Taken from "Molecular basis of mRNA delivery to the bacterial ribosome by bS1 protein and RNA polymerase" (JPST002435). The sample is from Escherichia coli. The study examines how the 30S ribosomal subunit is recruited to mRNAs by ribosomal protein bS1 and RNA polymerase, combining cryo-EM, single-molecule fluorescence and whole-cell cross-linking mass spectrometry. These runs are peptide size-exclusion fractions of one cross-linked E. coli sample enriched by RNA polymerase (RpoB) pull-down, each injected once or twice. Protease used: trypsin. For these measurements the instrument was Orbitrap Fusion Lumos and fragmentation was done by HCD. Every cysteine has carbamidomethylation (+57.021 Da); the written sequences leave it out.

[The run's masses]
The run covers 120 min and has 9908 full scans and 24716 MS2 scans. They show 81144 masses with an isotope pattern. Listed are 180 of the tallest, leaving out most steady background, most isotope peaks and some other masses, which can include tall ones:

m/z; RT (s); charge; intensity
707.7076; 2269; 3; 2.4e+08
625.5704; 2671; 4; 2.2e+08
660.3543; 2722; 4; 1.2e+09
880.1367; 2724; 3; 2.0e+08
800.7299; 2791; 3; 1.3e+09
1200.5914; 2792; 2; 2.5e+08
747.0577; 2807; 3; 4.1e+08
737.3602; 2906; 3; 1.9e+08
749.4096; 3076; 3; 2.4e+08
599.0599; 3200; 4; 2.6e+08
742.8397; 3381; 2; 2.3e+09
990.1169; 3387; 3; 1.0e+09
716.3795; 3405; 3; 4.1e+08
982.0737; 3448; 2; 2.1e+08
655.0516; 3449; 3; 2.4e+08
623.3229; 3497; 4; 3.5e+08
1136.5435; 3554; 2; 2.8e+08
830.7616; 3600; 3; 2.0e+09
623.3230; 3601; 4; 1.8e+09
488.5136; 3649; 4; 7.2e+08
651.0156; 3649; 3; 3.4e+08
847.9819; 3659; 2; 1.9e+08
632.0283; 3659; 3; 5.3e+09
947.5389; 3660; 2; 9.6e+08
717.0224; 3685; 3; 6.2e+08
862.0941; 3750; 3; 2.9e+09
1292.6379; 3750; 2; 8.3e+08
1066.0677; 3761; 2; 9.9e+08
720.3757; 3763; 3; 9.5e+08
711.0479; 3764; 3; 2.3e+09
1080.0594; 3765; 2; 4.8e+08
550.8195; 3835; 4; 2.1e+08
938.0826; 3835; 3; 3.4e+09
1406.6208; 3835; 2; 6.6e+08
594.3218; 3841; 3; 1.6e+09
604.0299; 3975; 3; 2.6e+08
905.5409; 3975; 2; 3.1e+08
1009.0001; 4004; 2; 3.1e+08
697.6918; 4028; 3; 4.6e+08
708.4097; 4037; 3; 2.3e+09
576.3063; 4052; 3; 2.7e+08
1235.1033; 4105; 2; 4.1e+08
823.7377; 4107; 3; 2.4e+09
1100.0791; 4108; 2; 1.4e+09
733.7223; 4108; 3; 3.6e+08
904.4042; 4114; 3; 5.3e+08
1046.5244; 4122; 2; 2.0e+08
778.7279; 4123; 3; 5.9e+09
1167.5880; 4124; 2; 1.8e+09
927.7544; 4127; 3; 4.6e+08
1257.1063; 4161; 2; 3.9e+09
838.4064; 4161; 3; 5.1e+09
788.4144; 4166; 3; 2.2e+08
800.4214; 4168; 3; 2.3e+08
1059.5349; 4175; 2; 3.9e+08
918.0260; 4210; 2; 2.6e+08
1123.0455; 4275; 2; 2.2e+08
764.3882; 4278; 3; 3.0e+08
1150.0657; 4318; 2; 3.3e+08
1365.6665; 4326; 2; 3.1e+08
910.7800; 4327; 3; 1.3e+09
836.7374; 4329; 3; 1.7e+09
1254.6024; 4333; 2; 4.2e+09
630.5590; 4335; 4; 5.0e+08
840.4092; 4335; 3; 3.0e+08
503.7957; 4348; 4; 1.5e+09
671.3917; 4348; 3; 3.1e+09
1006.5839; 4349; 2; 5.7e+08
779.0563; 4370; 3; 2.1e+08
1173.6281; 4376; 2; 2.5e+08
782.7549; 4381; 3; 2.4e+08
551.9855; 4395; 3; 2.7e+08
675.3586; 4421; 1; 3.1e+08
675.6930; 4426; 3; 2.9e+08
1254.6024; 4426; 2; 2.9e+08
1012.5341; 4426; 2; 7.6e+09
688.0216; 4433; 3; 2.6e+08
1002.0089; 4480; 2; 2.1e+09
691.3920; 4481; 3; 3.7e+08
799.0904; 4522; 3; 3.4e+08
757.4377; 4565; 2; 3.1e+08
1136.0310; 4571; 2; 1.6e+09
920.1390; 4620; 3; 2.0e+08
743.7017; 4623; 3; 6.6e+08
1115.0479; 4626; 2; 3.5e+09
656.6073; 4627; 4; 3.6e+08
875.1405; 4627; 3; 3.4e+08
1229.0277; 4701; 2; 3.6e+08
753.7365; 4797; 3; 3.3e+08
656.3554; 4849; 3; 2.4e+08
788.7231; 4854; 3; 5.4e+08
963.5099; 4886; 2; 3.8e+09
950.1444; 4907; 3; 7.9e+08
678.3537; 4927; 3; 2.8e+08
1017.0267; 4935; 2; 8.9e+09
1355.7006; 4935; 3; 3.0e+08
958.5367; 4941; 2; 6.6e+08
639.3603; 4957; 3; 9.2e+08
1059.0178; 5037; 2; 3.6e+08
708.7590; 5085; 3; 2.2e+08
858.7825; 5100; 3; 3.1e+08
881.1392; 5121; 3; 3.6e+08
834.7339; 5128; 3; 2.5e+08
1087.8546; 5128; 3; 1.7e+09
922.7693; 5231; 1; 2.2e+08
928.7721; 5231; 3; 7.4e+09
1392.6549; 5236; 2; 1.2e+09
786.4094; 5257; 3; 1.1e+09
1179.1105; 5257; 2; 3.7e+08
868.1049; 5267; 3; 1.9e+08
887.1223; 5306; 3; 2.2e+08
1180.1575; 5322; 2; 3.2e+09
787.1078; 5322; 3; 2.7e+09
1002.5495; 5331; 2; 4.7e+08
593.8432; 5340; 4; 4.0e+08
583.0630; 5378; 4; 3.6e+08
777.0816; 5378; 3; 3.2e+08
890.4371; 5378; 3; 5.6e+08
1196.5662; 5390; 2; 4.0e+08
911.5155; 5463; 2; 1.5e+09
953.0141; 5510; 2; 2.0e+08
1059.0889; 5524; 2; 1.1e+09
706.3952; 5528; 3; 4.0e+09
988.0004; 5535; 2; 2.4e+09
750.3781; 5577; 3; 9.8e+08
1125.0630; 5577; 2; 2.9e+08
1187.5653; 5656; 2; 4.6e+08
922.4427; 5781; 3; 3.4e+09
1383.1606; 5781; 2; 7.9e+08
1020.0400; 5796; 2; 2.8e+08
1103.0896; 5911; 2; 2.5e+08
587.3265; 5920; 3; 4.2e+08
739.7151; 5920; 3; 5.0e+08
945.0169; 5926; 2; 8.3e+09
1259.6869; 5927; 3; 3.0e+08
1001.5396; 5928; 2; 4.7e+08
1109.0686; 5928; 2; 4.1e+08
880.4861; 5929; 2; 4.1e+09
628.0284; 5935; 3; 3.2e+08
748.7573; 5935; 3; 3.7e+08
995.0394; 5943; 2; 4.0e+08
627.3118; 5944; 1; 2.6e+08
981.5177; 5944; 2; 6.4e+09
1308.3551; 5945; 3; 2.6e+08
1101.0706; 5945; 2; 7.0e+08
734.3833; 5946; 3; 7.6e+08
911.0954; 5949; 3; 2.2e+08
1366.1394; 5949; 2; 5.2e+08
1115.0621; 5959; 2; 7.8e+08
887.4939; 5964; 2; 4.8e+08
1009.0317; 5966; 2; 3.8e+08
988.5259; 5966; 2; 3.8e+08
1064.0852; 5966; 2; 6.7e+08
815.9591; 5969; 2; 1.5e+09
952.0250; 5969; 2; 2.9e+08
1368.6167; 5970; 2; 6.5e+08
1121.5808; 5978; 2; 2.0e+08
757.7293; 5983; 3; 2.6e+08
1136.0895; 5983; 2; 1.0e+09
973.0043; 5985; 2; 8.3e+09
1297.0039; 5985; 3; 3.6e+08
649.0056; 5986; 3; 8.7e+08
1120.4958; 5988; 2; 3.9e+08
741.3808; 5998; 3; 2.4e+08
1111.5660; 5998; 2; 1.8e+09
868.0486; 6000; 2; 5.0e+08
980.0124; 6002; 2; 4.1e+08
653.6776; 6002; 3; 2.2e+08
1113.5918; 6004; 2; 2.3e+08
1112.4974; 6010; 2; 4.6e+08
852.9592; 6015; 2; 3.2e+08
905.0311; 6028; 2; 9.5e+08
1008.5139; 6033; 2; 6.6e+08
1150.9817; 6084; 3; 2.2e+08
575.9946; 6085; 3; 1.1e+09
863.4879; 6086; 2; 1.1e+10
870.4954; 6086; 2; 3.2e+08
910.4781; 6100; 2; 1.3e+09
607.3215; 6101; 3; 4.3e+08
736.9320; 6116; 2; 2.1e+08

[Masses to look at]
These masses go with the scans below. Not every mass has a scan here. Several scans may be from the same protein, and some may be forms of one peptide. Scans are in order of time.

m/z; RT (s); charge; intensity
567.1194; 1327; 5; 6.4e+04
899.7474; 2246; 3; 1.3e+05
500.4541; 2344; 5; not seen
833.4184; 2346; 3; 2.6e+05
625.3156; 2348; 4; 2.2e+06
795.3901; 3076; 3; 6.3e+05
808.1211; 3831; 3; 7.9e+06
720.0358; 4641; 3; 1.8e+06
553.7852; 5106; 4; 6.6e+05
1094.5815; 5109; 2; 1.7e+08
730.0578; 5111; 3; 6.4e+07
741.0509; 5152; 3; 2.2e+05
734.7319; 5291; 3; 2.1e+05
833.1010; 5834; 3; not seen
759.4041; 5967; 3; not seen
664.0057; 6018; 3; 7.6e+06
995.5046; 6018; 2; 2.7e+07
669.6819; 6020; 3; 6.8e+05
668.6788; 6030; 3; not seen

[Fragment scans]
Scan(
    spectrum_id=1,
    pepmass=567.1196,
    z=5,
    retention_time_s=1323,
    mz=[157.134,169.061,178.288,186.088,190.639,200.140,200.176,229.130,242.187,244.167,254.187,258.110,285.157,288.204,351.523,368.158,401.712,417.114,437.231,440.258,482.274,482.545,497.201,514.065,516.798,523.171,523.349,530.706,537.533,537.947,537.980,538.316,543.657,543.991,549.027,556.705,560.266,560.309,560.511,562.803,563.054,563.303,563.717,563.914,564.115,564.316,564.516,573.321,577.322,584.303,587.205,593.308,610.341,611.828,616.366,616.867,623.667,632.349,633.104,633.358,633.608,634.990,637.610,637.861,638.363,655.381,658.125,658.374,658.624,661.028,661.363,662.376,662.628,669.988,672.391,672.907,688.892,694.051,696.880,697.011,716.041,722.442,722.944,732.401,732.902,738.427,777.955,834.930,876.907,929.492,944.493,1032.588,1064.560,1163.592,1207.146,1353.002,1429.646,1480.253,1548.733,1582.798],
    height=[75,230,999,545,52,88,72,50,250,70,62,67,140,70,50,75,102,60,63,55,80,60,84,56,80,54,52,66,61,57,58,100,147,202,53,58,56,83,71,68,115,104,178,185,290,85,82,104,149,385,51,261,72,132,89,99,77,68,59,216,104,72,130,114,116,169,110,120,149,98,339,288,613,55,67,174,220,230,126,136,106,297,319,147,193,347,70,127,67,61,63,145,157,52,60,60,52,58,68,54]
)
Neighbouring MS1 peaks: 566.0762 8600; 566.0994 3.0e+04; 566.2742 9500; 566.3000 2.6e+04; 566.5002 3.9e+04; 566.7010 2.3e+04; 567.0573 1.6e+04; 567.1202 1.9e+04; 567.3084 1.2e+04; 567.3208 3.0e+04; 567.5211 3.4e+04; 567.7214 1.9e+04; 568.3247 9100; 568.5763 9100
Top hit: no confident match

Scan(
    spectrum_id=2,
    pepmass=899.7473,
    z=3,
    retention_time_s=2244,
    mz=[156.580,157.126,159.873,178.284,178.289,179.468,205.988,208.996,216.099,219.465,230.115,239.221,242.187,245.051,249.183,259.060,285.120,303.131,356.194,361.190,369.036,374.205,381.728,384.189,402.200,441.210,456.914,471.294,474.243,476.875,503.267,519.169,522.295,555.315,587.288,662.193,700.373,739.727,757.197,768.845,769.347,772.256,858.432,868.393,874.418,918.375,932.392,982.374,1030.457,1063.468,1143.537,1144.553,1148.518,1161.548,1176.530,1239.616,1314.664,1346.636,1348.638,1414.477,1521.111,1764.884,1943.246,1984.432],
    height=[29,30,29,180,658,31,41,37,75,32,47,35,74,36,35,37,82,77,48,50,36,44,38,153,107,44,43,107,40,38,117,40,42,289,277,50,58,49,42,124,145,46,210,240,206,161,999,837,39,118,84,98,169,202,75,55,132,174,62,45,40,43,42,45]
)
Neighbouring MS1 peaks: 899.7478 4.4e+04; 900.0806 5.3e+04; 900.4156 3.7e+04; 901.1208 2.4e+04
Top hit: no peptide assigned

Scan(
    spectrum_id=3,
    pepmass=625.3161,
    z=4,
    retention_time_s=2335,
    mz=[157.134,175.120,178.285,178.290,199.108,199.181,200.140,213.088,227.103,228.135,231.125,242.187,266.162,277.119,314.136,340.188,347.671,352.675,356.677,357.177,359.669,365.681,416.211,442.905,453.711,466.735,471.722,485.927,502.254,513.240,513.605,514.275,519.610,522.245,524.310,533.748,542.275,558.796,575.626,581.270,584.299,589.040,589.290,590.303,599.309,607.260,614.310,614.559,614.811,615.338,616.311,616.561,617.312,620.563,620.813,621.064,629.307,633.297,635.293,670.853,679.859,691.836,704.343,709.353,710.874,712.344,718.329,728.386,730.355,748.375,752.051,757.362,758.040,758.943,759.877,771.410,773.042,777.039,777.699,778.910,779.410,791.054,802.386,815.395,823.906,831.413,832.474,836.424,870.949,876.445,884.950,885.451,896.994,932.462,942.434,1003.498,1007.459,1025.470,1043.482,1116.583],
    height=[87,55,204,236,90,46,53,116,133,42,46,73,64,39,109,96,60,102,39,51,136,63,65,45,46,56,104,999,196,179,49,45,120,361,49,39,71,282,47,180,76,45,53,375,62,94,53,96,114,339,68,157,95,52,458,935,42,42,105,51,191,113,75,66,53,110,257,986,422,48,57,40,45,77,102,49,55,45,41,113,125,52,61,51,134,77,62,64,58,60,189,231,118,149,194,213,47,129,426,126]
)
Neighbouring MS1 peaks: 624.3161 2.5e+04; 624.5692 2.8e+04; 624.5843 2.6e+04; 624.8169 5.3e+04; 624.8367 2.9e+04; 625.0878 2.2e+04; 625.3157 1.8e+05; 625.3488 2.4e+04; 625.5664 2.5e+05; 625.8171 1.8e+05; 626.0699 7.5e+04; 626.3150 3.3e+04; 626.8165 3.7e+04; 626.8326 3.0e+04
Top hit: KHFESTPDTPEIIATIHGEGYR
Reliability: 99%
Source protein: Aerobic respiration control protein ArcA (arcA, P0A9Q3)
Explained peaks: 175.120 -> y_1 +R, 581.270 -> y_5, 718.329 -> y_6 +H, 359.669 -> y_6^2+, 831.413 -> y_7 +I, 416.211 -> y_7^2+, 932.462 -> y_8 +T, 466.735 -> y_8^2+, 1003.498 -> y_9 +A, 502.254 -> y_9^2+, 1116.583 -> y_10 +I, 558.796 -> y_10^2+, 615.338 -> y_11^2+ +I, 679.859 -> y_12^2+ +E, 728.386 -> y_13^2+ +P, 485.927 -> y_13^3+, 778.910 -> y_14^2+ +T, 519.610 -> y_14^3+, 836.424 -> y_15^2+ +D, 884.950 -> y_16^2+ +P, 590.303 -> y_16^3+, 266.162 -> b_2 +KH, 542.275 -> b_4 +FE, 629.307 -> b_5 +S, 730.355 -> b_6 +T, 365.681 -> b_6^2+, 942.434 -> b_8 +PD, 471.722 -> b_8^2+, 1043.482 -> b_9 +T, 522.245 -> b_9^2+, 635.293 -> b_11^2+ +PE, 691.836 -> b_12^2+ +I, 748.375 -> b_13^2+ +I, 670.853 -> y_12-18^2+, 876.445 -> y_16-17^2+, 712.344 -> b_6-18, 356.677 -> b_6-18^2+, 1025.470 -> b_9-18, 513.240 -> b_9-18^2+, 514.275 -> a_4, 620.813 -> p-18^4+, 621.064 -> p-17^4+, 199.108 -> internal-TP, 213.088 -> internal-PD, 227.103 -> internal-PE, 277.119 -> internal-FE, 314.136 -> internal-TPD, 340.188 -> internal-PEI, 524.310 -> internal-PEIIA, 779.410 -> y_14^2+ isotope, 885.451 -> y_16^2+ isotope

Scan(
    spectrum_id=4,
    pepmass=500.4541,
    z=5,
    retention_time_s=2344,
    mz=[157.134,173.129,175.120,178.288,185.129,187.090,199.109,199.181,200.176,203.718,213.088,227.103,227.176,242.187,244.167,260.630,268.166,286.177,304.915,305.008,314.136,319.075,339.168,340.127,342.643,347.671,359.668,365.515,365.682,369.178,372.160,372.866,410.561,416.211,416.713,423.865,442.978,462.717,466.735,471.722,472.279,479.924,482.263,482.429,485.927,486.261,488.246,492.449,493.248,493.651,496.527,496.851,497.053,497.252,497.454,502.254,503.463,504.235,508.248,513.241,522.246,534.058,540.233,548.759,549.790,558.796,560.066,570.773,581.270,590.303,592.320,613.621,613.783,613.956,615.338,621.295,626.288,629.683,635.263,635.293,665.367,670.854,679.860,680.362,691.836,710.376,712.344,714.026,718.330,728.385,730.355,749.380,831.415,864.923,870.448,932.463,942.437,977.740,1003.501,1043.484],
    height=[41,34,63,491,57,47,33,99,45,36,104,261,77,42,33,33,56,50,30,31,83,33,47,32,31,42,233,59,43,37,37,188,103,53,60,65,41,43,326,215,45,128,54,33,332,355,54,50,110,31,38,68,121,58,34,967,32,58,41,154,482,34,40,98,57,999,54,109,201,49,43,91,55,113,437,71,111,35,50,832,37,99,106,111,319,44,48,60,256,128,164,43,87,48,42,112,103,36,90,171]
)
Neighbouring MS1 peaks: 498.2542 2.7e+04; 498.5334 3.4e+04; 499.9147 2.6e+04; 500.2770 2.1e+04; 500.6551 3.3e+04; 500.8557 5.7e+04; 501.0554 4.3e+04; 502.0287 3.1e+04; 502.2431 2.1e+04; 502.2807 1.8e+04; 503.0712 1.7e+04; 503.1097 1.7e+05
The same neutral mass as scan 3, in a different charge state and at about the same time. Recurring here: that scan's y_9, y_9^2+, y_10^2+, y_11^2+, y_12^2+, y_13^2+, y_13^3+ and y_16^3+.
Top hit: KHFESTPDTPEIIATIHGEGYR
Reliability: 99%
Source protein: Aerobic respiration control protein ArcA (arcA, P0A9Q3)
Explained peaks: 175.120 -> y_1 +R, 581.270 -> y_5, 718.330 -> y_6 +H, 359.668 -> y_6^2+, 831.415 -> y_7 +I, 416.211 -> y_7^2+, 932.463 -> y_8 +T, 466.735 -> y_8^2+, 1003.501 -> y_9 +A, 502.254 -> y_9^2+, 558.796 -> y_10^2+ +I, 372.866 -> y_10^3+, 615.338 -> y_11^2+ +I, 410.561 -> y_11^3+, 679.860 -> y_12^2+ +E, 728.385 -> y_13^2+ +P, 485.927 -> y_13^3+, 590.303 -> y_16^3+ +PDT, 730.355 -> b_6, 365.682 -> b_6^2+, 942.437 -> b_8 +PD, 471.722 -> b_8^2+, 1043.484 -> b_9 +T, 522.246 -> b_9^2+, 570.773 -> b_10^2+ +P, 635.293 -> b_11^2+ +E, 423.865 -> b_11^3+, 691.836 -> b_12^2+ +I, 493.248 -> y_9-18^2+, 549.790 -> y_10-18^2+, 670.854 -> y_12-18^2+, 712.344 -> b_6-18, 462.717 -> b_8-18^2+, 513.241 -> b_9-18^2+, 626.288 -> b_11-18^2+, 496.851 -> p-18^5+, 497.053 -> p-17^5+, 157.134 -> internal-IA-28, 185.129 -> internal-IA, 199.109 -> internal-TP, 199.181 -> internal-II-28, 213.088 -> internal-PD, 227.103 -> internal-PE, 227.176 -> internal-II, 268.166 -> internal-IAT-18, 286.177 -> internal-IAT, 314.136 -> internal-TPD, 540.233 -> internal-PDTPE, 486.261 -> y_13^3+ isotope, 497.252 -> p-17^5+ isotope, 497.454 -> p-17^5+ 2nd isotope, 680.362 -> y_12^2+ isotope

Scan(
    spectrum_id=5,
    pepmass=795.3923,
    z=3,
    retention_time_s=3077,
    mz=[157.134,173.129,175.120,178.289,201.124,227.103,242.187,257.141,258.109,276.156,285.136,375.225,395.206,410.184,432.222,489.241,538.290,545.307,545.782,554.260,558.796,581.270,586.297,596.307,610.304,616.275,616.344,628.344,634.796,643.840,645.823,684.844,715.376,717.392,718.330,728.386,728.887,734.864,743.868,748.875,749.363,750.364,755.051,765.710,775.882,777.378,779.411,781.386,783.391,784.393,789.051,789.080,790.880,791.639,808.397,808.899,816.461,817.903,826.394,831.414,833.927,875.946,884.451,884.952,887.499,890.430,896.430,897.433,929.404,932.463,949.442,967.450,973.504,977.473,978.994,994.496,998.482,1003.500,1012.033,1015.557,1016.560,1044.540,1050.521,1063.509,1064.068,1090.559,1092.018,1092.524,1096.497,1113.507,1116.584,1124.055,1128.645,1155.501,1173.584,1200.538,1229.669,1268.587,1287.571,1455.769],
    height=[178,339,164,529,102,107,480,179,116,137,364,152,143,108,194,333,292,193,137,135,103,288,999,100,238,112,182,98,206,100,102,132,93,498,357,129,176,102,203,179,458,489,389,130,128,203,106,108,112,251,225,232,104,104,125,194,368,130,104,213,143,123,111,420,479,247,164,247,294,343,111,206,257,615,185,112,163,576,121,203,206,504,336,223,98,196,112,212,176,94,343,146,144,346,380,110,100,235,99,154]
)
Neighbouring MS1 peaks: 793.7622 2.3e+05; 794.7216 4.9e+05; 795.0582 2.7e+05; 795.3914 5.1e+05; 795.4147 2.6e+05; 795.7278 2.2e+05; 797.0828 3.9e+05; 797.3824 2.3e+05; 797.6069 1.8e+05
Compared with scan 4, the neutral mass is about 114.08 Da lighter. Shared peaks include scan 4's y_1, y_5, y_6, y_7, y_8, y_9, y_10^2+ and y_13^2+. Shifted by that mass, divided by the ion's charge: that scan's b_6 to 616.275 (b_5 here), b_9 to 929.404 (b_8 here), b_12^2+ to 634.796 (b_11^2+ here).
Top hit: HFE(me)STPDTPEIIATIHGEGYR
Reliability: 90%
Source protein: Aerobic respiration control protein ArcA (arcA, P0A9Q3)
Explained peaks: 175.120 -> y_1 +R, 395.206 -> y_3 +GY, 581.270 -> y_5 +GE, 718.330 -> y_6 +H, 831.414 -> y_7 +I, 932.463 -> y_8 +T, 1003.500 -> y_9 +A, 1116.584 -> y_10 +I, 558.796 -> y_10^2+, 1229.669 -> y_11 +I, 1455.769 -> y_13 +PE, 728.386 -> y_13^2+, 884.952 -> y_16^2+ +PDT, 978.994 -> y_18^2+ +ST, 1050.521 -> y_19^2+ +E(me), 1124.055 -> y_20^2+ +F, 285.136 -> b_2 +HF, 616.275 -> b_5 +E(me)ST, 929.404 -> b_8 +PDT, 1155.501 -> b_10 +PE, 1268.587 -> b_11 +I, 634.796 -> b_11^2+, 777.378 -> b_14^2+ +IAT, 833.927 -> b_15^2+ +I, 875.946 -> y_16-18^2+, 410.184 -> b_3-18, 257.141 -> a_2, 728.887 -> y_13^2+ isotope

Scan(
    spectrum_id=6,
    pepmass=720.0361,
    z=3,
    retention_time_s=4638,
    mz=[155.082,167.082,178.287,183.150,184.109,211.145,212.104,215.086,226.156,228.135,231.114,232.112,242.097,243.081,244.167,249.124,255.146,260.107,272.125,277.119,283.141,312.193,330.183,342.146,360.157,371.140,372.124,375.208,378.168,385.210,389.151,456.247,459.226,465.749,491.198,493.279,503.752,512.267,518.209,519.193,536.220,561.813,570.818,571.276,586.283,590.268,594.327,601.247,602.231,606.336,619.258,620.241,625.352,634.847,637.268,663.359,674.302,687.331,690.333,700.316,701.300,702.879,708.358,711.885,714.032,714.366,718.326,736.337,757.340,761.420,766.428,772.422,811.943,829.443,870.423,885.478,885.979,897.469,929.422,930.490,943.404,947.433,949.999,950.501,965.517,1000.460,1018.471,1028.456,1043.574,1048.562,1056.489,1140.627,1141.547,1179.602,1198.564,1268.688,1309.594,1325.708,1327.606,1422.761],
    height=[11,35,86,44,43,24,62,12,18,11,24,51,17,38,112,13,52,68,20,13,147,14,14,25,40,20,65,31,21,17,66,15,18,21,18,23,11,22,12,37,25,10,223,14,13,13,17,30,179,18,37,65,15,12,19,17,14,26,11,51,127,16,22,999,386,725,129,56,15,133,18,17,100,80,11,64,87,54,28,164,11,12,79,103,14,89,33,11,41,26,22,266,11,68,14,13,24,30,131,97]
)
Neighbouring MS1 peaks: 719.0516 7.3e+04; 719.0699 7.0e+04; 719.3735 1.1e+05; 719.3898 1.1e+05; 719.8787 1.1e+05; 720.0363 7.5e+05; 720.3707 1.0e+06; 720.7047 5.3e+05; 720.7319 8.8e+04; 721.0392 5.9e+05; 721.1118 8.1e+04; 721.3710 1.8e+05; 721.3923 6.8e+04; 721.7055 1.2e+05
Top hit: QMEFTVPGGAPITGFLHMPK
Reliability: 99%
Source protein: Esterase FrsA (frsA, P04335)
Explained peaks: 244.167 -> y_2 +PK, 375.208 -> y_3 +M, 512.267 -> y_4 +H, 625.352 -> y_5 +L, 772.422 -> y_6 +F, 829.443 -> y_7 +G, 930.490 -> y_8 +T, 465.749 -> y_8^2+, 1043.574 -> y_9 +I, 1140.627 -> y_10 +P, 570.818 -> y_10^2+, 606.336 -> y_11^2+ +A, 1268.688 -> y_12 +G, 634.847 -> y_12^2+, 1325.708 -> y_13 +G, 663.359 -> y_13^2+, 1422.761 -> y_14 +P, 711.885 -> y_14^2+, 761.420 -> y_15^2+ +V, 811.943 -> y_16^2+ +T, 885.478 -> y_17^2+ +F, 949.999 -> y_18^2+ +E, 260.107 -> b_2 +QM, 389.151 -> b_3 +E, 536.220 -> b_4 +F, 637.268 -> b_5 +T, 736.337 -> b_6 +V, 947.433 -> b_9 +PGG, 1018.471 -> b_10 +A, 226.156 -> y_2-18, 561.813 -> y_10-18^2+, 702.879 -> y_14-18^2+, 242.097 -> b_2-18, 243.081 -> b_2-17, 371.140 -> b_3-18, 372.124 -> b_3-17, 518.209 -> b_4-18, 519.193 -> b_4-17, 619.258 -> b_5-18, 620.241 -> b_5-17, 718.326 -> b_6-18, 929.422 -> b_9-18, 1000.460 -> b_10-18, 232.112 -> a_2, 714.032 -> p-18^3+, 714.366 -> p-17^3+, 155.082 -> internal-PG, 183.150 -> internal-PI-28, 211.145 -> internal-PI, 212.104 -> internal-PGG, 231.114 -> internal-FT-18, 249.124 -> internal-FT, 277.119 -> internal-EF, 283.141 -> internal-PGGA, 312.193 -> internal-PIT, 360.157 -> internal-EFT-18, 378.168 -> internal-EFT, 493.279 -> internal-PGGAPI, 885.979 -> y_17^2+ isotope, 950.501 -> y_18^2+ isotope

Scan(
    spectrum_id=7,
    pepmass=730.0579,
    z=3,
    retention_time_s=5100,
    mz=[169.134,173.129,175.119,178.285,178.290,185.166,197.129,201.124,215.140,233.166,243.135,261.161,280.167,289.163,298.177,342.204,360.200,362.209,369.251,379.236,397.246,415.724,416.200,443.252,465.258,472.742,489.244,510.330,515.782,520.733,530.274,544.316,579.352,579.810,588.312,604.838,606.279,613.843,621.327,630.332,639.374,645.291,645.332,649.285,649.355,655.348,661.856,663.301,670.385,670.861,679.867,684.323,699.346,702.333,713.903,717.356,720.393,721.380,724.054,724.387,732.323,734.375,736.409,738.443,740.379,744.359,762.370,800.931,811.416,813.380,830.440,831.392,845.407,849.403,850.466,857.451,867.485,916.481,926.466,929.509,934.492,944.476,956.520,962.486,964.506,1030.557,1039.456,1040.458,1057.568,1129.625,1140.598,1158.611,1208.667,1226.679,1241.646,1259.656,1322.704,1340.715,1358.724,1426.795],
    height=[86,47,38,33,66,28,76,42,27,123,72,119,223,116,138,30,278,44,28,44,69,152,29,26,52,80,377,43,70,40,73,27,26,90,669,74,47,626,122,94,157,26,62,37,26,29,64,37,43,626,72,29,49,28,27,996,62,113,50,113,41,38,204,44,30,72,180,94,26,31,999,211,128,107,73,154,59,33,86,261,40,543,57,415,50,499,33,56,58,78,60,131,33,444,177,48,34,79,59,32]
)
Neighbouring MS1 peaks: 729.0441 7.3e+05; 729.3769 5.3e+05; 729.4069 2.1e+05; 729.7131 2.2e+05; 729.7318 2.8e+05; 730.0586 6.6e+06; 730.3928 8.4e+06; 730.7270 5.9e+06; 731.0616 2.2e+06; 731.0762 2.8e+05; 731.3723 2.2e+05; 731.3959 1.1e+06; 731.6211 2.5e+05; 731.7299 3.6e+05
Top hit: IFTEDGVSIPVTVIEVEANR
Reliability: 99%
Source protein: Large ribosomal subunit protein uL3 (rplC, P60440)
Explained peaks: 175.119 -> y_1 +R, 289.163 -> y_2 +N, 360.200 -> y_3 +A, 489.244 -> y_4 +E, 588.312 -> y_5 +V, 717.356 -> y_6 +E, 830.440 -> y_7 +I, 415.724 -> y_7^2+, 929.509 -> y_8 +V, 465.258 -> y_8^2+, 1030.557 -> y_9 +T, 515.782 -> y_9^2+, 1129.625 -> y_10 +V, 1226.679 -> y_11 +P, 613.843 -> y_11^2+, 670.385 -> y_12^2+ +I, 1426.795 -> y_13 +S, 713.903 -> y_13^2+, 964.506 -> y_18^2+, 261.161 -> b_2 +IF, 362.209 -> b_3 +T, 606.279 -> b_5 +ED, 663.301 -> b_6 +G, 762.370 -> b_7 +V, 849.403 -> b_8 +S, 962.486 -> b_9 +I, 1158.611 -> b_11 +PV, 1259.656 -> b_12 +T, 1358.724 -> b_13 +V, 699.346 -> y_6-18, 1208.667 -> y_11-18, 604.838 -> y_11-18^2+, 645.291 -> b_6-18, 744.359 -> b_7-18, 831.392 -> b_8-18, 944.476 -> b_9-18, 1140.598 -> b_11-18, 1241.646 -> b_12-18, 1340.715 -> b_13-18, 233.166 -> a_2, 734.375 -> a_7, 934.492 -> a_9, 724.054 -> p-18^3+, 724.387 -> p-17^3+, 169.134 -> internal-PV-28, 173.129 -> internal-SI-28, 197.129 -> internal-PV, 201.124 -> internal-SI, 215.140 -> internal-IE-28, 243.135 -> internal-IE, 280.167 -> internal-SIP-18, 298.177 -> internal-SIP, 342.204 -> internal-VIE, 397.246 -> internal-VSIP, 443.252 -> internal-TVIE, 510.330 -> internal-PVTVI, 639.374 -> internal-PVTVIE

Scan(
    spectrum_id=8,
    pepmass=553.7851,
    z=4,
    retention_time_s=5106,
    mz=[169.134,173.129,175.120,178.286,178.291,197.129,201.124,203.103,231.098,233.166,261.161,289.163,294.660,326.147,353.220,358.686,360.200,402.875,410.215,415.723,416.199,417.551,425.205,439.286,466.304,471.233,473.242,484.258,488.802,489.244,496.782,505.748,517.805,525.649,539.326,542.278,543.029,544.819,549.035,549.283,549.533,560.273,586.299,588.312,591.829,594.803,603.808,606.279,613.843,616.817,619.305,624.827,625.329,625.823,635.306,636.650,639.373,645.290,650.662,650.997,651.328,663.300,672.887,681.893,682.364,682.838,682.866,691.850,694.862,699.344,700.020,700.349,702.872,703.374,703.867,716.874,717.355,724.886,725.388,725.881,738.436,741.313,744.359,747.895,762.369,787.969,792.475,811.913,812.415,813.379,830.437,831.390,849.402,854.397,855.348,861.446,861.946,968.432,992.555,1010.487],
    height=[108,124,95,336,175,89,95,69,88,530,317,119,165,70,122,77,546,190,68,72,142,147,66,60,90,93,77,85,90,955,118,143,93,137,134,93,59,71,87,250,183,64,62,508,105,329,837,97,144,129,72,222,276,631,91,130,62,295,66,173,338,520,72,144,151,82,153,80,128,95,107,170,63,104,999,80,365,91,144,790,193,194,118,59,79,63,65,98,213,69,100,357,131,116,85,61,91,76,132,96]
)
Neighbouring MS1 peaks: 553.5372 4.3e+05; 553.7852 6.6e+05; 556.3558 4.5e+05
Relative to scan 7, the neutral mass is about 23.96 Da heavier. Recurring here: that scan's b_6, b_7, b_8, y_1, y_2, y_3, y_4 and y_5. Moved by the same mass, divided by the ion's charge: that scan's y_6 to 741.313, y_7 to 854.397, y_11^2+ to 625.823, y_12^2+ to 682.364, y_13^2+ to 725.881.
Top hit: IFTEDGVSIPVTVIEVEANR with an aluminium ion in place of three protons (+23.958 Da); the site is not settled
Reliability: 90%
Source protein: Large ribosomal subunit protein uL3 (rplC, P60440)
Explained peaks: 175.120 -> y_1 +R, 289.163 -> y_2 +N, 360.200 -> y_3 +A, 489.244 -> y_4 +E, 588.312 -> y_5 +V, 294.660 -> y_5^2+, 741.313 -> y_6 +E(al), 854.397 -> y_7 +I, 625.823 -> y_11^2+, 682.364 -> y_12^2+ +I, 725.881 -> y_13^2+ +S, 861.446 -> y_16^2+ +DGV, 261.161 -> b_2 +IF, 606.279 -> b_5 +TED, 663.300 -> b_6 +G, 762.369 -> b_7 +V, 849.402 -> b_8 +S, 471.233 -> y_4-18, 616.817 -> y_11-18^2+, 716.874 -> y_13-18^2+, 473.242 -> b_4-18, 645.290 -> b_6-18, 744.359 -> b_7-18, 831.390 -> b_8-18, 233.166 -> a_2, 635.306 -> a_6, 549.283 -> p-18^4+, 549.533 -> p-17^4+, 169.134 -> internal-PV-28, 173.129 -> internal-SI-28, 197.129 -> internal-PV, 201.124 -> internal-SI, 203.103 -> internal-TE-28, 231.098 -> internal-TE, 682.866 -> y_12^2+ isotope, 861.946 -> y_16^2+ isotope

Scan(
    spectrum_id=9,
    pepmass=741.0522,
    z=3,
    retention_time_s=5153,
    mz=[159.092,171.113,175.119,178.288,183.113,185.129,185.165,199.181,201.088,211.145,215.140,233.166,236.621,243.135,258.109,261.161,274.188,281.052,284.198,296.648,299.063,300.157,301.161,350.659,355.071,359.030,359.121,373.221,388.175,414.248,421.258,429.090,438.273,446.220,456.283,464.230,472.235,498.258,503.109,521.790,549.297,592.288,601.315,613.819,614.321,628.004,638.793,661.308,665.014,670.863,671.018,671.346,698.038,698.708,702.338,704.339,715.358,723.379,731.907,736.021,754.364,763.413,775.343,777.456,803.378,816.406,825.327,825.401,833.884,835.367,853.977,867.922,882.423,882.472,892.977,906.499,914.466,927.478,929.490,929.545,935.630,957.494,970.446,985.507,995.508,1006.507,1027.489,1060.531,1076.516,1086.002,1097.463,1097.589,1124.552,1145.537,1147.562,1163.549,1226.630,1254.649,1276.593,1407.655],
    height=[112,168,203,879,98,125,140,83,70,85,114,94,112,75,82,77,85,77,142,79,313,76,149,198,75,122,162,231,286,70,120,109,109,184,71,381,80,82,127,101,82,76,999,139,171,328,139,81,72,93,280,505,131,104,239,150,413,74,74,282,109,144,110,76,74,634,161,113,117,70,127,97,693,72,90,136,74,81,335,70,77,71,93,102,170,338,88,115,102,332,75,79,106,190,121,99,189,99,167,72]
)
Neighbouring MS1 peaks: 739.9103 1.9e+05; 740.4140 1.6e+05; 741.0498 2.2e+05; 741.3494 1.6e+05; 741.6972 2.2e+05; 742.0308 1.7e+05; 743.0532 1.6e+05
Top hit: DNEVDKILGLEIGADDYITK
Reliability: 90%
Source protein: Aerobic respiration control protein ArcA (arcA, P0A9Q3)
Explained peaks: 754.364 -> y_6, 825.401 -> y_7 +A, 882.423 -> y_8 +G, 995.508 -> y_9 +I, 498.258 -> y_9^2+, 1124.552 -> y_10 +E, 882.472 -> y_16^2+, 359.121 -> b_3 +DNE, 927.478 -> b_8, 1097.589 -> b_10 +GL, 549.297 -> b_10^2+, 1226.630 -> b_11 +E, 613.819 -> b_11^2+, 614.321 -> b_11^2+ isotope

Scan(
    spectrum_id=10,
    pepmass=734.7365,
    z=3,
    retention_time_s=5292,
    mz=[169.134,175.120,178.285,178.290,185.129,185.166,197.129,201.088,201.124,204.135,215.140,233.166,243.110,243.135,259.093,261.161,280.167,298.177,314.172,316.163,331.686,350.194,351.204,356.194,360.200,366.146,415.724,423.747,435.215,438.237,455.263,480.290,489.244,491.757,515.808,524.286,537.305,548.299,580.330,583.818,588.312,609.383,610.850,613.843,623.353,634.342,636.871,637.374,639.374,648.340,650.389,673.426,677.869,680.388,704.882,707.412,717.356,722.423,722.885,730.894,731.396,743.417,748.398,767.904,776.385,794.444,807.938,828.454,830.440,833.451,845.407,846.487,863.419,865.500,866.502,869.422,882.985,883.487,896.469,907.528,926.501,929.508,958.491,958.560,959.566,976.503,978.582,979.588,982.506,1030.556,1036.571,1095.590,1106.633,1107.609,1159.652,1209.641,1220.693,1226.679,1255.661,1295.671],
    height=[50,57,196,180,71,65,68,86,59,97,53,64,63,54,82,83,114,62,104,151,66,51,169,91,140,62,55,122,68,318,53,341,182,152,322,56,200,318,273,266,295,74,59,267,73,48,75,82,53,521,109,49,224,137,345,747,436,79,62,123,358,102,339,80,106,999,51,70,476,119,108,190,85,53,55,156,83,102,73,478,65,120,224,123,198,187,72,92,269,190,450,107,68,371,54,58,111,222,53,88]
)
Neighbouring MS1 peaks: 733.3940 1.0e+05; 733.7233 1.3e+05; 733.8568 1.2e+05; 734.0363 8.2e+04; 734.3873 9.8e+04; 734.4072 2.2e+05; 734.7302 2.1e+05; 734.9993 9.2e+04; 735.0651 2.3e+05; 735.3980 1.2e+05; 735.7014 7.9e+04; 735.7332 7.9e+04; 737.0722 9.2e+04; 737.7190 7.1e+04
Compared with scan 7, this peptide measures about 14.04 Da heavier. Shared peaks include scan 7's y_5, y_6, y_7, y_7^2+, y_8, y_9, y_11 and y_11^2+. Shifted by that mass: that scan's b_8 to 863.419, b_9 to 976.503.
Top hit: IFTE(me)DGVSIPVTVIEVEANR
Reliability: 60%
Runners-up: IFTED(me)GVSIPVTVIEVEANR, 25%; none of these, 15%
These differ only in where the modification sits.
Source protein: Large ribosomal subunit protein uL3 (rplC, P60440)
Explained peaks, assuming the first: 175.120 -> y_1 +R, 360.200 -> y_3 +AN, 489.244 -> y_4 +E, 588.312 -> y_5 +V, 717.356 -> y_6 +E, 830.440 -> y_7 +I, 415.724 -> y_7^2+, 929.508 -> y_8 +V, 1030.556 -> y_9 +T, 1226.679 -> y_11 +PV, 613.843 -> y_11^2+, 261.161 -> b_2 +IF, 776.385 -> b_7, 863.419 -> b_8 +S, 976.503 -> b_9 +I, 845.407 -> b_8-18, 958.491 -> b_9-18, 1255.661 -> b_12-18, 233.166 -> a_2, 280.167 -> internal-SIP-18, 298.177 -> internal-SIP, 639.374 -> internal-PVTVIE

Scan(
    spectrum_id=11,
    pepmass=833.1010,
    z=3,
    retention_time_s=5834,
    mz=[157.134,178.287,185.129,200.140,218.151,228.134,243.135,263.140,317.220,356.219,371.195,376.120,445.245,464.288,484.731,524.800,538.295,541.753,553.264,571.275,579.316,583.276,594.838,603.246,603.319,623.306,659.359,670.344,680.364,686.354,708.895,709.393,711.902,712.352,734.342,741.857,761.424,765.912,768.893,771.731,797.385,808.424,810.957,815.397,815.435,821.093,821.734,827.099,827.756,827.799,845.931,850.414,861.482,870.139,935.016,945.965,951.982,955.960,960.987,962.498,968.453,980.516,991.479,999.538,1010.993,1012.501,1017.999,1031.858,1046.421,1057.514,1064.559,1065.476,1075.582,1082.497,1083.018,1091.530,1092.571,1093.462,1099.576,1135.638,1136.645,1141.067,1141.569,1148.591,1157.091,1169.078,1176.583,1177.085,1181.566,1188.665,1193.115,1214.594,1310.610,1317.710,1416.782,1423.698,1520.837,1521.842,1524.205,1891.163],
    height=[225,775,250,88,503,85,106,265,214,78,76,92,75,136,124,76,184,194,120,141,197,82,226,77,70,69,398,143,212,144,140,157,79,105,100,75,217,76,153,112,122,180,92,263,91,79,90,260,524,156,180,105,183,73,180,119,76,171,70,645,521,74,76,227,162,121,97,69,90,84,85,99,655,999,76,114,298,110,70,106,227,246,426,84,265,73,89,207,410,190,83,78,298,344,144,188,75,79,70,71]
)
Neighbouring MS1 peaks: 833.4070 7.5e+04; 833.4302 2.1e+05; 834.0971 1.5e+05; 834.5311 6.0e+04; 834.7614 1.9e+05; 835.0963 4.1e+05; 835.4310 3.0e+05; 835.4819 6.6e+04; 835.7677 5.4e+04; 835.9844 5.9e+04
Top hit: LAEGEEFTVGQ(deam)SISVELFADVKK
Reliability: 60%
Runners-up: none of these, 40%
Source protein: Large ribosomal subunit protein uL3 (rplC, P60440), if the peptide is right
Explained peaks: 1135.638 -> y_10, 1521.842 -> y_14, 761.424 -> y_14^2+, 810.957 -> y_15^2+ +V, 861.482 -> y_16^2+ +T, 935.016 -> y_17^2+ +F, 999.538 -> y_18^2+ +E, 1092.571 -> y_20^2+ +GE, 1157.091 -> y_21^2+ +E, 771.731 -> y_21^3+, 185.129 -> b_2 +LA, 371.195 -> b_4 +EG, 1148.591 -> y_21-17^2+, 157.134 -> a_2, 827.099 -> p-18^3+

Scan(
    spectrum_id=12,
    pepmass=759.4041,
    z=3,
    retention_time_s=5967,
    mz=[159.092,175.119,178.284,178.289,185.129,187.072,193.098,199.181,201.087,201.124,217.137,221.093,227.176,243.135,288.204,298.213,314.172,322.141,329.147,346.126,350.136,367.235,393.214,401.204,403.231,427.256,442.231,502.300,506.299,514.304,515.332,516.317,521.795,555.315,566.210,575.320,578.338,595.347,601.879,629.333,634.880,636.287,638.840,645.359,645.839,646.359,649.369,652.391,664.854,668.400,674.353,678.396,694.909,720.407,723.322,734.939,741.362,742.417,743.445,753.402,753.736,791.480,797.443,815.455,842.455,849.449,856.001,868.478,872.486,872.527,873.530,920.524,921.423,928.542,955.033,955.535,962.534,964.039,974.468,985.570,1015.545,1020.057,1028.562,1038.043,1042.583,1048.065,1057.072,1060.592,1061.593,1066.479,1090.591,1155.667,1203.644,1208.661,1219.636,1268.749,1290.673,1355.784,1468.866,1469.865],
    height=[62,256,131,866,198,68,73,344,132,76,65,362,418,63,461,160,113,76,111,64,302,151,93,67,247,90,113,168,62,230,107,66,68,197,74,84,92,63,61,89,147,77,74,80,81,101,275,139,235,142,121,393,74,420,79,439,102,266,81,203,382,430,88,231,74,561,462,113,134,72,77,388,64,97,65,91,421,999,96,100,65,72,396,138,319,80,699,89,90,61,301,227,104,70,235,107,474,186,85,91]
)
Top hit: YGESEEILSLLNLYHNLLR
Reliability: 99%
Source protein: PKHD-type hydroxylase YbiX (ybiX, P75779)
Explained peaks: 175.119 -> y_1 +R, 288.204 -> y_2 +L, 515.332 -> y_4 +NL, 652.391 -> y_5 +H, 815.455 -> y_6 +Y, 928.542 -> y_7 +L, 1042.583 -> y_8 +N, 521.795 -> y_8^2+, 1155.667 -> y_9 +L, 578.338 -> y_9^2+, 1268.749 -> y_10 +L, 634.880 -> y_10^2+, 1355.784 -> y_11 +S, 678.396 -> y_11^2+, 1468.866 -> y_12 +L, 734.939 -> y_12^2+, 791.480 -> y_13^2+ +I, 856.001 -> y_14^2+ +E, 920.524 -> y_15^2+ +E, 964.039 -> y_16^2+ +S, 1028.562 -> y_17^2+ +E, 1057.072 -> y_18^2+ +G, 221.093 -> b_2 +YG, 350.136 -> b_3 +E, 566.210 -> b_5 +SE, 921.423 -> b_8 +EIL, 955.033 -> y_16-18^2+, 955.535 -> y_16-17^2+, 1048.065 -> y_18-18^2+, 193.098 -> a_2, 322.141 -> a_3, 753.402 -> p-18^3+, 753.736 -> p-17^3+, 187.072 -> internal-GE, 199.181 -> internal-IL-28, 201.124 -> internal-LS, 227.176 -> internal-IL, 243.135 -> internal-EI, 346.126 -> internal-ESE, 1469.865 -> y_12 isotope

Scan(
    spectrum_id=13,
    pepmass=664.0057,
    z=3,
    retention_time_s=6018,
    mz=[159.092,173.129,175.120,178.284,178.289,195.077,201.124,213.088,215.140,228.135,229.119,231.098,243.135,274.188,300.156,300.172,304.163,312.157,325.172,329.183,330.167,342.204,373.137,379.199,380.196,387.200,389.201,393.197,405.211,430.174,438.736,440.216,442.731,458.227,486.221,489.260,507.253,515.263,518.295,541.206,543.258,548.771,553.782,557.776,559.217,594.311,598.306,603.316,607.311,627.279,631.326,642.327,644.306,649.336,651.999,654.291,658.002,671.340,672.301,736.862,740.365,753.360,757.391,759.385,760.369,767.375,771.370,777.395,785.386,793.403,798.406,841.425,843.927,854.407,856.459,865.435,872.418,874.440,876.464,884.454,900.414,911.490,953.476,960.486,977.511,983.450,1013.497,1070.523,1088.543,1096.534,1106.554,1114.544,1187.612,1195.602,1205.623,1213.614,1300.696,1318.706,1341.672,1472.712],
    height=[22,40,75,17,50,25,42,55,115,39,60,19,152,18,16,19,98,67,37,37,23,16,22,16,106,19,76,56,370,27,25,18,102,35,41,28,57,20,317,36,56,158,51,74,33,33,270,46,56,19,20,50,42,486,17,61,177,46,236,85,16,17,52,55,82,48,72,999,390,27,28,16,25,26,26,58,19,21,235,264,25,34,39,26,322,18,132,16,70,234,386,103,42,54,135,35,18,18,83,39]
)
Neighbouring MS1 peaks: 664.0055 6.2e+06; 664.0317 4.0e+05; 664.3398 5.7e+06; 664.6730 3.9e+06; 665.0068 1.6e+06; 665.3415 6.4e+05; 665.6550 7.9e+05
Top hit: IEGGEWLVETVQMLTER
Reliability: 99%
Source protein: a variant or close relative of 3-methyl-2-oxobutanoate hydroxymethyltransferase (panB, Q8X929)
Explained peaks: 175.120 -> y_1 +R, 304.163 -> y_2 +E, 405.211 -> y_3 +T, 518.295 -> y_4 +L, 649.336 -> y_5 +M, 325.172 -> y_5^2+, 777.395 -> y_6 +Q, 389.201 -> y_6^2+, 876.464 -> y_7 +V, 438.736 -> y_7^2+, 977.511 -> y_8 +T, 489.260 -> y_8^2+, 1106.554 -> y_9 +E, 553.782 -> y_9^2+, 1205.623 -> y_10 +V, 603.316 -> y_10^2+, 1318.706 -> y_11 +L, 874.440 -> y_15^2+, 243.135 -> b_2 +IE, 300.156 -> b_3 +G, 486.221 -> b_5 +GE, 672.301 -> b_6 +W, 785.386 -> b_7 +L, 884.454 -> b_8 +V, 1013.497 -> b_9 +E, 1114.544 -> b_10 +T, 1213.614 -> b_11 +V, 1341.672 -> b_12 +Q, 1472.712 -> b_13 +M, 387.200 -> y_3-18, 631.326 -> y_5-18, 759.385 -> y_6-18, 760.369 -> y_6-17, 380.196 -> y_6-18^2+, 960.486 -> y_8-17, 1088.543 -> y_9-18, 1187.612 -> y_10-18, 594.311 -> y_10-18^2+, 1300.696 -> y_11-18, 865.435 -> y_15-18^2+, 654.291 -> b_6-18, 767.375 -> b_7-18, 1096.534 -> b_10-18, 1195.602 -> b_11-18, 215.140 -> a_2, 458.227 -> a_5, 644.306 -> a_6, 757.391 -> a_7, 856.459 -> a_8, 658.002 -> p-18^3+, 173.129 -> internal-TV-28, 201.124 -> internal-TV, 213.088 -> internal-ET-18, 228.135 -> internal-VQ, 229.119 -> internal-VE, 231.098 -> internal-ET, 300.172 -> internal-WL, 312.157 -> internal-VET-18, 329.183 -> internal-TVQ, 330.167 -> internal-VET, 342.204 -> internal-LVE, 373.137 -> internal-EGGE, 430.174 -> internal-GGEW, 159.092 -> W immonium

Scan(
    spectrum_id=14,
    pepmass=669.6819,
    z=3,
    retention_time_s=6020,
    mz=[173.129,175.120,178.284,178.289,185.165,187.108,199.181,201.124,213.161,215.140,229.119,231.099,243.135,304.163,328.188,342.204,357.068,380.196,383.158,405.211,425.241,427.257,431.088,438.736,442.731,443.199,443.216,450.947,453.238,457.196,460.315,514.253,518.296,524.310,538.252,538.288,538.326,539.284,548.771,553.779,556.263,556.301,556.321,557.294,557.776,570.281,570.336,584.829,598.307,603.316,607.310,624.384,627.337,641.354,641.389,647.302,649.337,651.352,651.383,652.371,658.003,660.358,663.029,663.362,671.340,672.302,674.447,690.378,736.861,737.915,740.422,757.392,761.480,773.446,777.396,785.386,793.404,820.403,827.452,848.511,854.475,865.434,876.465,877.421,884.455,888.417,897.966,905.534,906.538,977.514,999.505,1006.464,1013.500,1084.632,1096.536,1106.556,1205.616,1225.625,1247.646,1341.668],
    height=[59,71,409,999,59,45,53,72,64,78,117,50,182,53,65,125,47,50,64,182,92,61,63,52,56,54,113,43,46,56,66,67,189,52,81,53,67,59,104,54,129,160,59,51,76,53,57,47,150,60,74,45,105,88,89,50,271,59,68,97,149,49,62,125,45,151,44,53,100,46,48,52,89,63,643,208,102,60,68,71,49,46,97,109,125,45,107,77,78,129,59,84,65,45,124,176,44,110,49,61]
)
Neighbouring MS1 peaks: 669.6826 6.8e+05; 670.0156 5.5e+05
Top hit: IEGGEWLVETVKM(ox)LTER isolated at M+1
Reliability: 90%
Source protein: 3-methyl-2-oxobutanoate hydroxymethyltransferase (panB, Q8X929)
Explained peaks: 175.120 -> y_1 +R, 304.163 -> y_2 +E, 405.211 -> y_3 +T, 518.296 -> y_4 +L, 243.135 -> b_2 +IE, 672.302 -> b_6, 785.386 -> b_7 +L, 884.455 -> b_8 +V, 1013.500 -> b_9 +E, 1096.536 -> b_10-18, 215.140 -> a_2, 757.392 -> a_7

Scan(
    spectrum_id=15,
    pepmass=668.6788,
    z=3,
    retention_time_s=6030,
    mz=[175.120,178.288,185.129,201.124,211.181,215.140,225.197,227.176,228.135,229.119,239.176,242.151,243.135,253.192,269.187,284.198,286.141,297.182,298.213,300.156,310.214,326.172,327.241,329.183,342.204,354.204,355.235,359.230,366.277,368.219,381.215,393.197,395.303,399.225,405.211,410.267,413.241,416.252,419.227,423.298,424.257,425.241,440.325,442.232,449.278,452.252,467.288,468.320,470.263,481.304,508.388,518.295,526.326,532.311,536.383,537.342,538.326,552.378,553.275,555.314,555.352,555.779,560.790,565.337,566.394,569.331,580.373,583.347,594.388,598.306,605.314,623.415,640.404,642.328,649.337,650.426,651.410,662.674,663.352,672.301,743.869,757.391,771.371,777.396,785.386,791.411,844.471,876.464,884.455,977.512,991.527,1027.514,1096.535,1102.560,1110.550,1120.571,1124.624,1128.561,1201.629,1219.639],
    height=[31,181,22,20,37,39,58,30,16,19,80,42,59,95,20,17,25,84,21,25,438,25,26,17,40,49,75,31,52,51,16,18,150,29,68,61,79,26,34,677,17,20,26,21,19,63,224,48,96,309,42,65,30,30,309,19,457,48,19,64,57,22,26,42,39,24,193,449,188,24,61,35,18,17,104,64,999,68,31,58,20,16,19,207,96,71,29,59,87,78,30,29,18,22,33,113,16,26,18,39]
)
Against scan 13, this peptide measures about 14.02 Da heavier. The peaks in common include scan 13's b_8, y_1, y_3, y_4, y_5, y_6, y_7 and y_8. Moved by the same mass, divided by the ion's charge: scan 13's b_9 to 1027.514, b_10 to 1128.561, y_9 to 1120.571, y_9^2+ to 560.790, y_10 to 1219.639.
Top hit: IEGGEWLVE(me)TVQMLTER
Reliability: 90%
Source protein: a variant or close relative of 3-methyl-2-oxobutanoate hydroxymethyltransferase (panB, Q8X929)
Explained peaks: 175.120 -> y_1 +R, 405.211 -> y_3 +TE, 518.295 -> y_4 +L, 649.337 -> y_5 +M, 777.396 -> y_6 +Q, 876.464 -> y_7 +V, 977.512 -> y_8 +T, 1120.571 -> y_9 +E(me), 560.790 -> y_9^2+, 1219.639 -> y_10 +V, 243.135 -> b_2 +IE, 300.156 -> b_3 +G, 672.301 -> b_6 +GEW, 785.386 -> b_7 +L, 884.455 -> b_8 +V, 1027.514 -> b_9 +E(me), 1128.561 -> b_10 +T, 1102.560 -> y_9-18, 1201.629 -> y_10-18, 1110.550 -> b_10-18, 215.140 -> a_2, 757.391 -> a_7, 662.674 -> p-18^3+

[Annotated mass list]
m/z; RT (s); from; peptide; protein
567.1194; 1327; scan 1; unassigned; -
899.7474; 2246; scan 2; unassigned; -
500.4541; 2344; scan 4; KHFESTPDTPEIIATIHGEGYR; arcA
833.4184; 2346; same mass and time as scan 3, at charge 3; KHFESTPDTPEIIATIHGEGYR; arcA
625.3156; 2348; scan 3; KHFESTPDTPEIIATIHGEGYR; arcA
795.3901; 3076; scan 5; HFE(me)STPDTPEIIATIHGEGYR; arcA
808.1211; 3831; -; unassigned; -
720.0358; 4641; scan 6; QMEFTVPGGAPITGFLHMPK; frsA
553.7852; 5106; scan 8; IFTEDGVSIPVTVIEVEANR + an aluminium ion in place of three protons (+23.958 Da) (site open); rplC
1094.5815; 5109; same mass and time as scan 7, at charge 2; IFTEDGVSIPVTVIEVEANR; rplC
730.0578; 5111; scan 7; IFTEDGVSIPVTVIEVEANR; rplC
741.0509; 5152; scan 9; DNEVDKILGLEIGADDYITK; arcA
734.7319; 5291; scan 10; IFTE(me)DGVSIPVTVIEVEANR (site uncertain); rplC
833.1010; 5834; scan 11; LAEGEEFTVGQ(deam)SISVELFADVKK (uncertain); rplC, if the peptide is right
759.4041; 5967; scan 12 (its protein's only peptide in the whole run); YGESEEILSLLNLYHNLLR; ybiX (rests on one peptide)
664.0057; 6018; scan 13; IEGGEWLVETVQMLTER; a variant or close relative of panB
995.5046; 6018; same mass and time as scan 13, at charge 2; IEGGEWLVETVQMLTER; a variant or close relative of panB
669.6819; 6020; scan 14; IEGGEWLVETVKM(ox)LTER isolated at M+1; panB
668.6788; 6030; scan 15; IEGGEWLVE(me)TVQMLTER; a variant or close relative of panB

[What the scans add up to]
- Scans 3, 4, 5 and 9: 3 peptides of Aerobic respiration control protein ArcA (arcA, P0A9Q3). These scans cover residues 84-103 and 210-231 of its 238 residues.
- Scans 13, 14 and 15: 2 peptides of 3-methyl-2-oxobutanoate hydroxymethyltransferase (panB, Q8X929) or of its close relatives.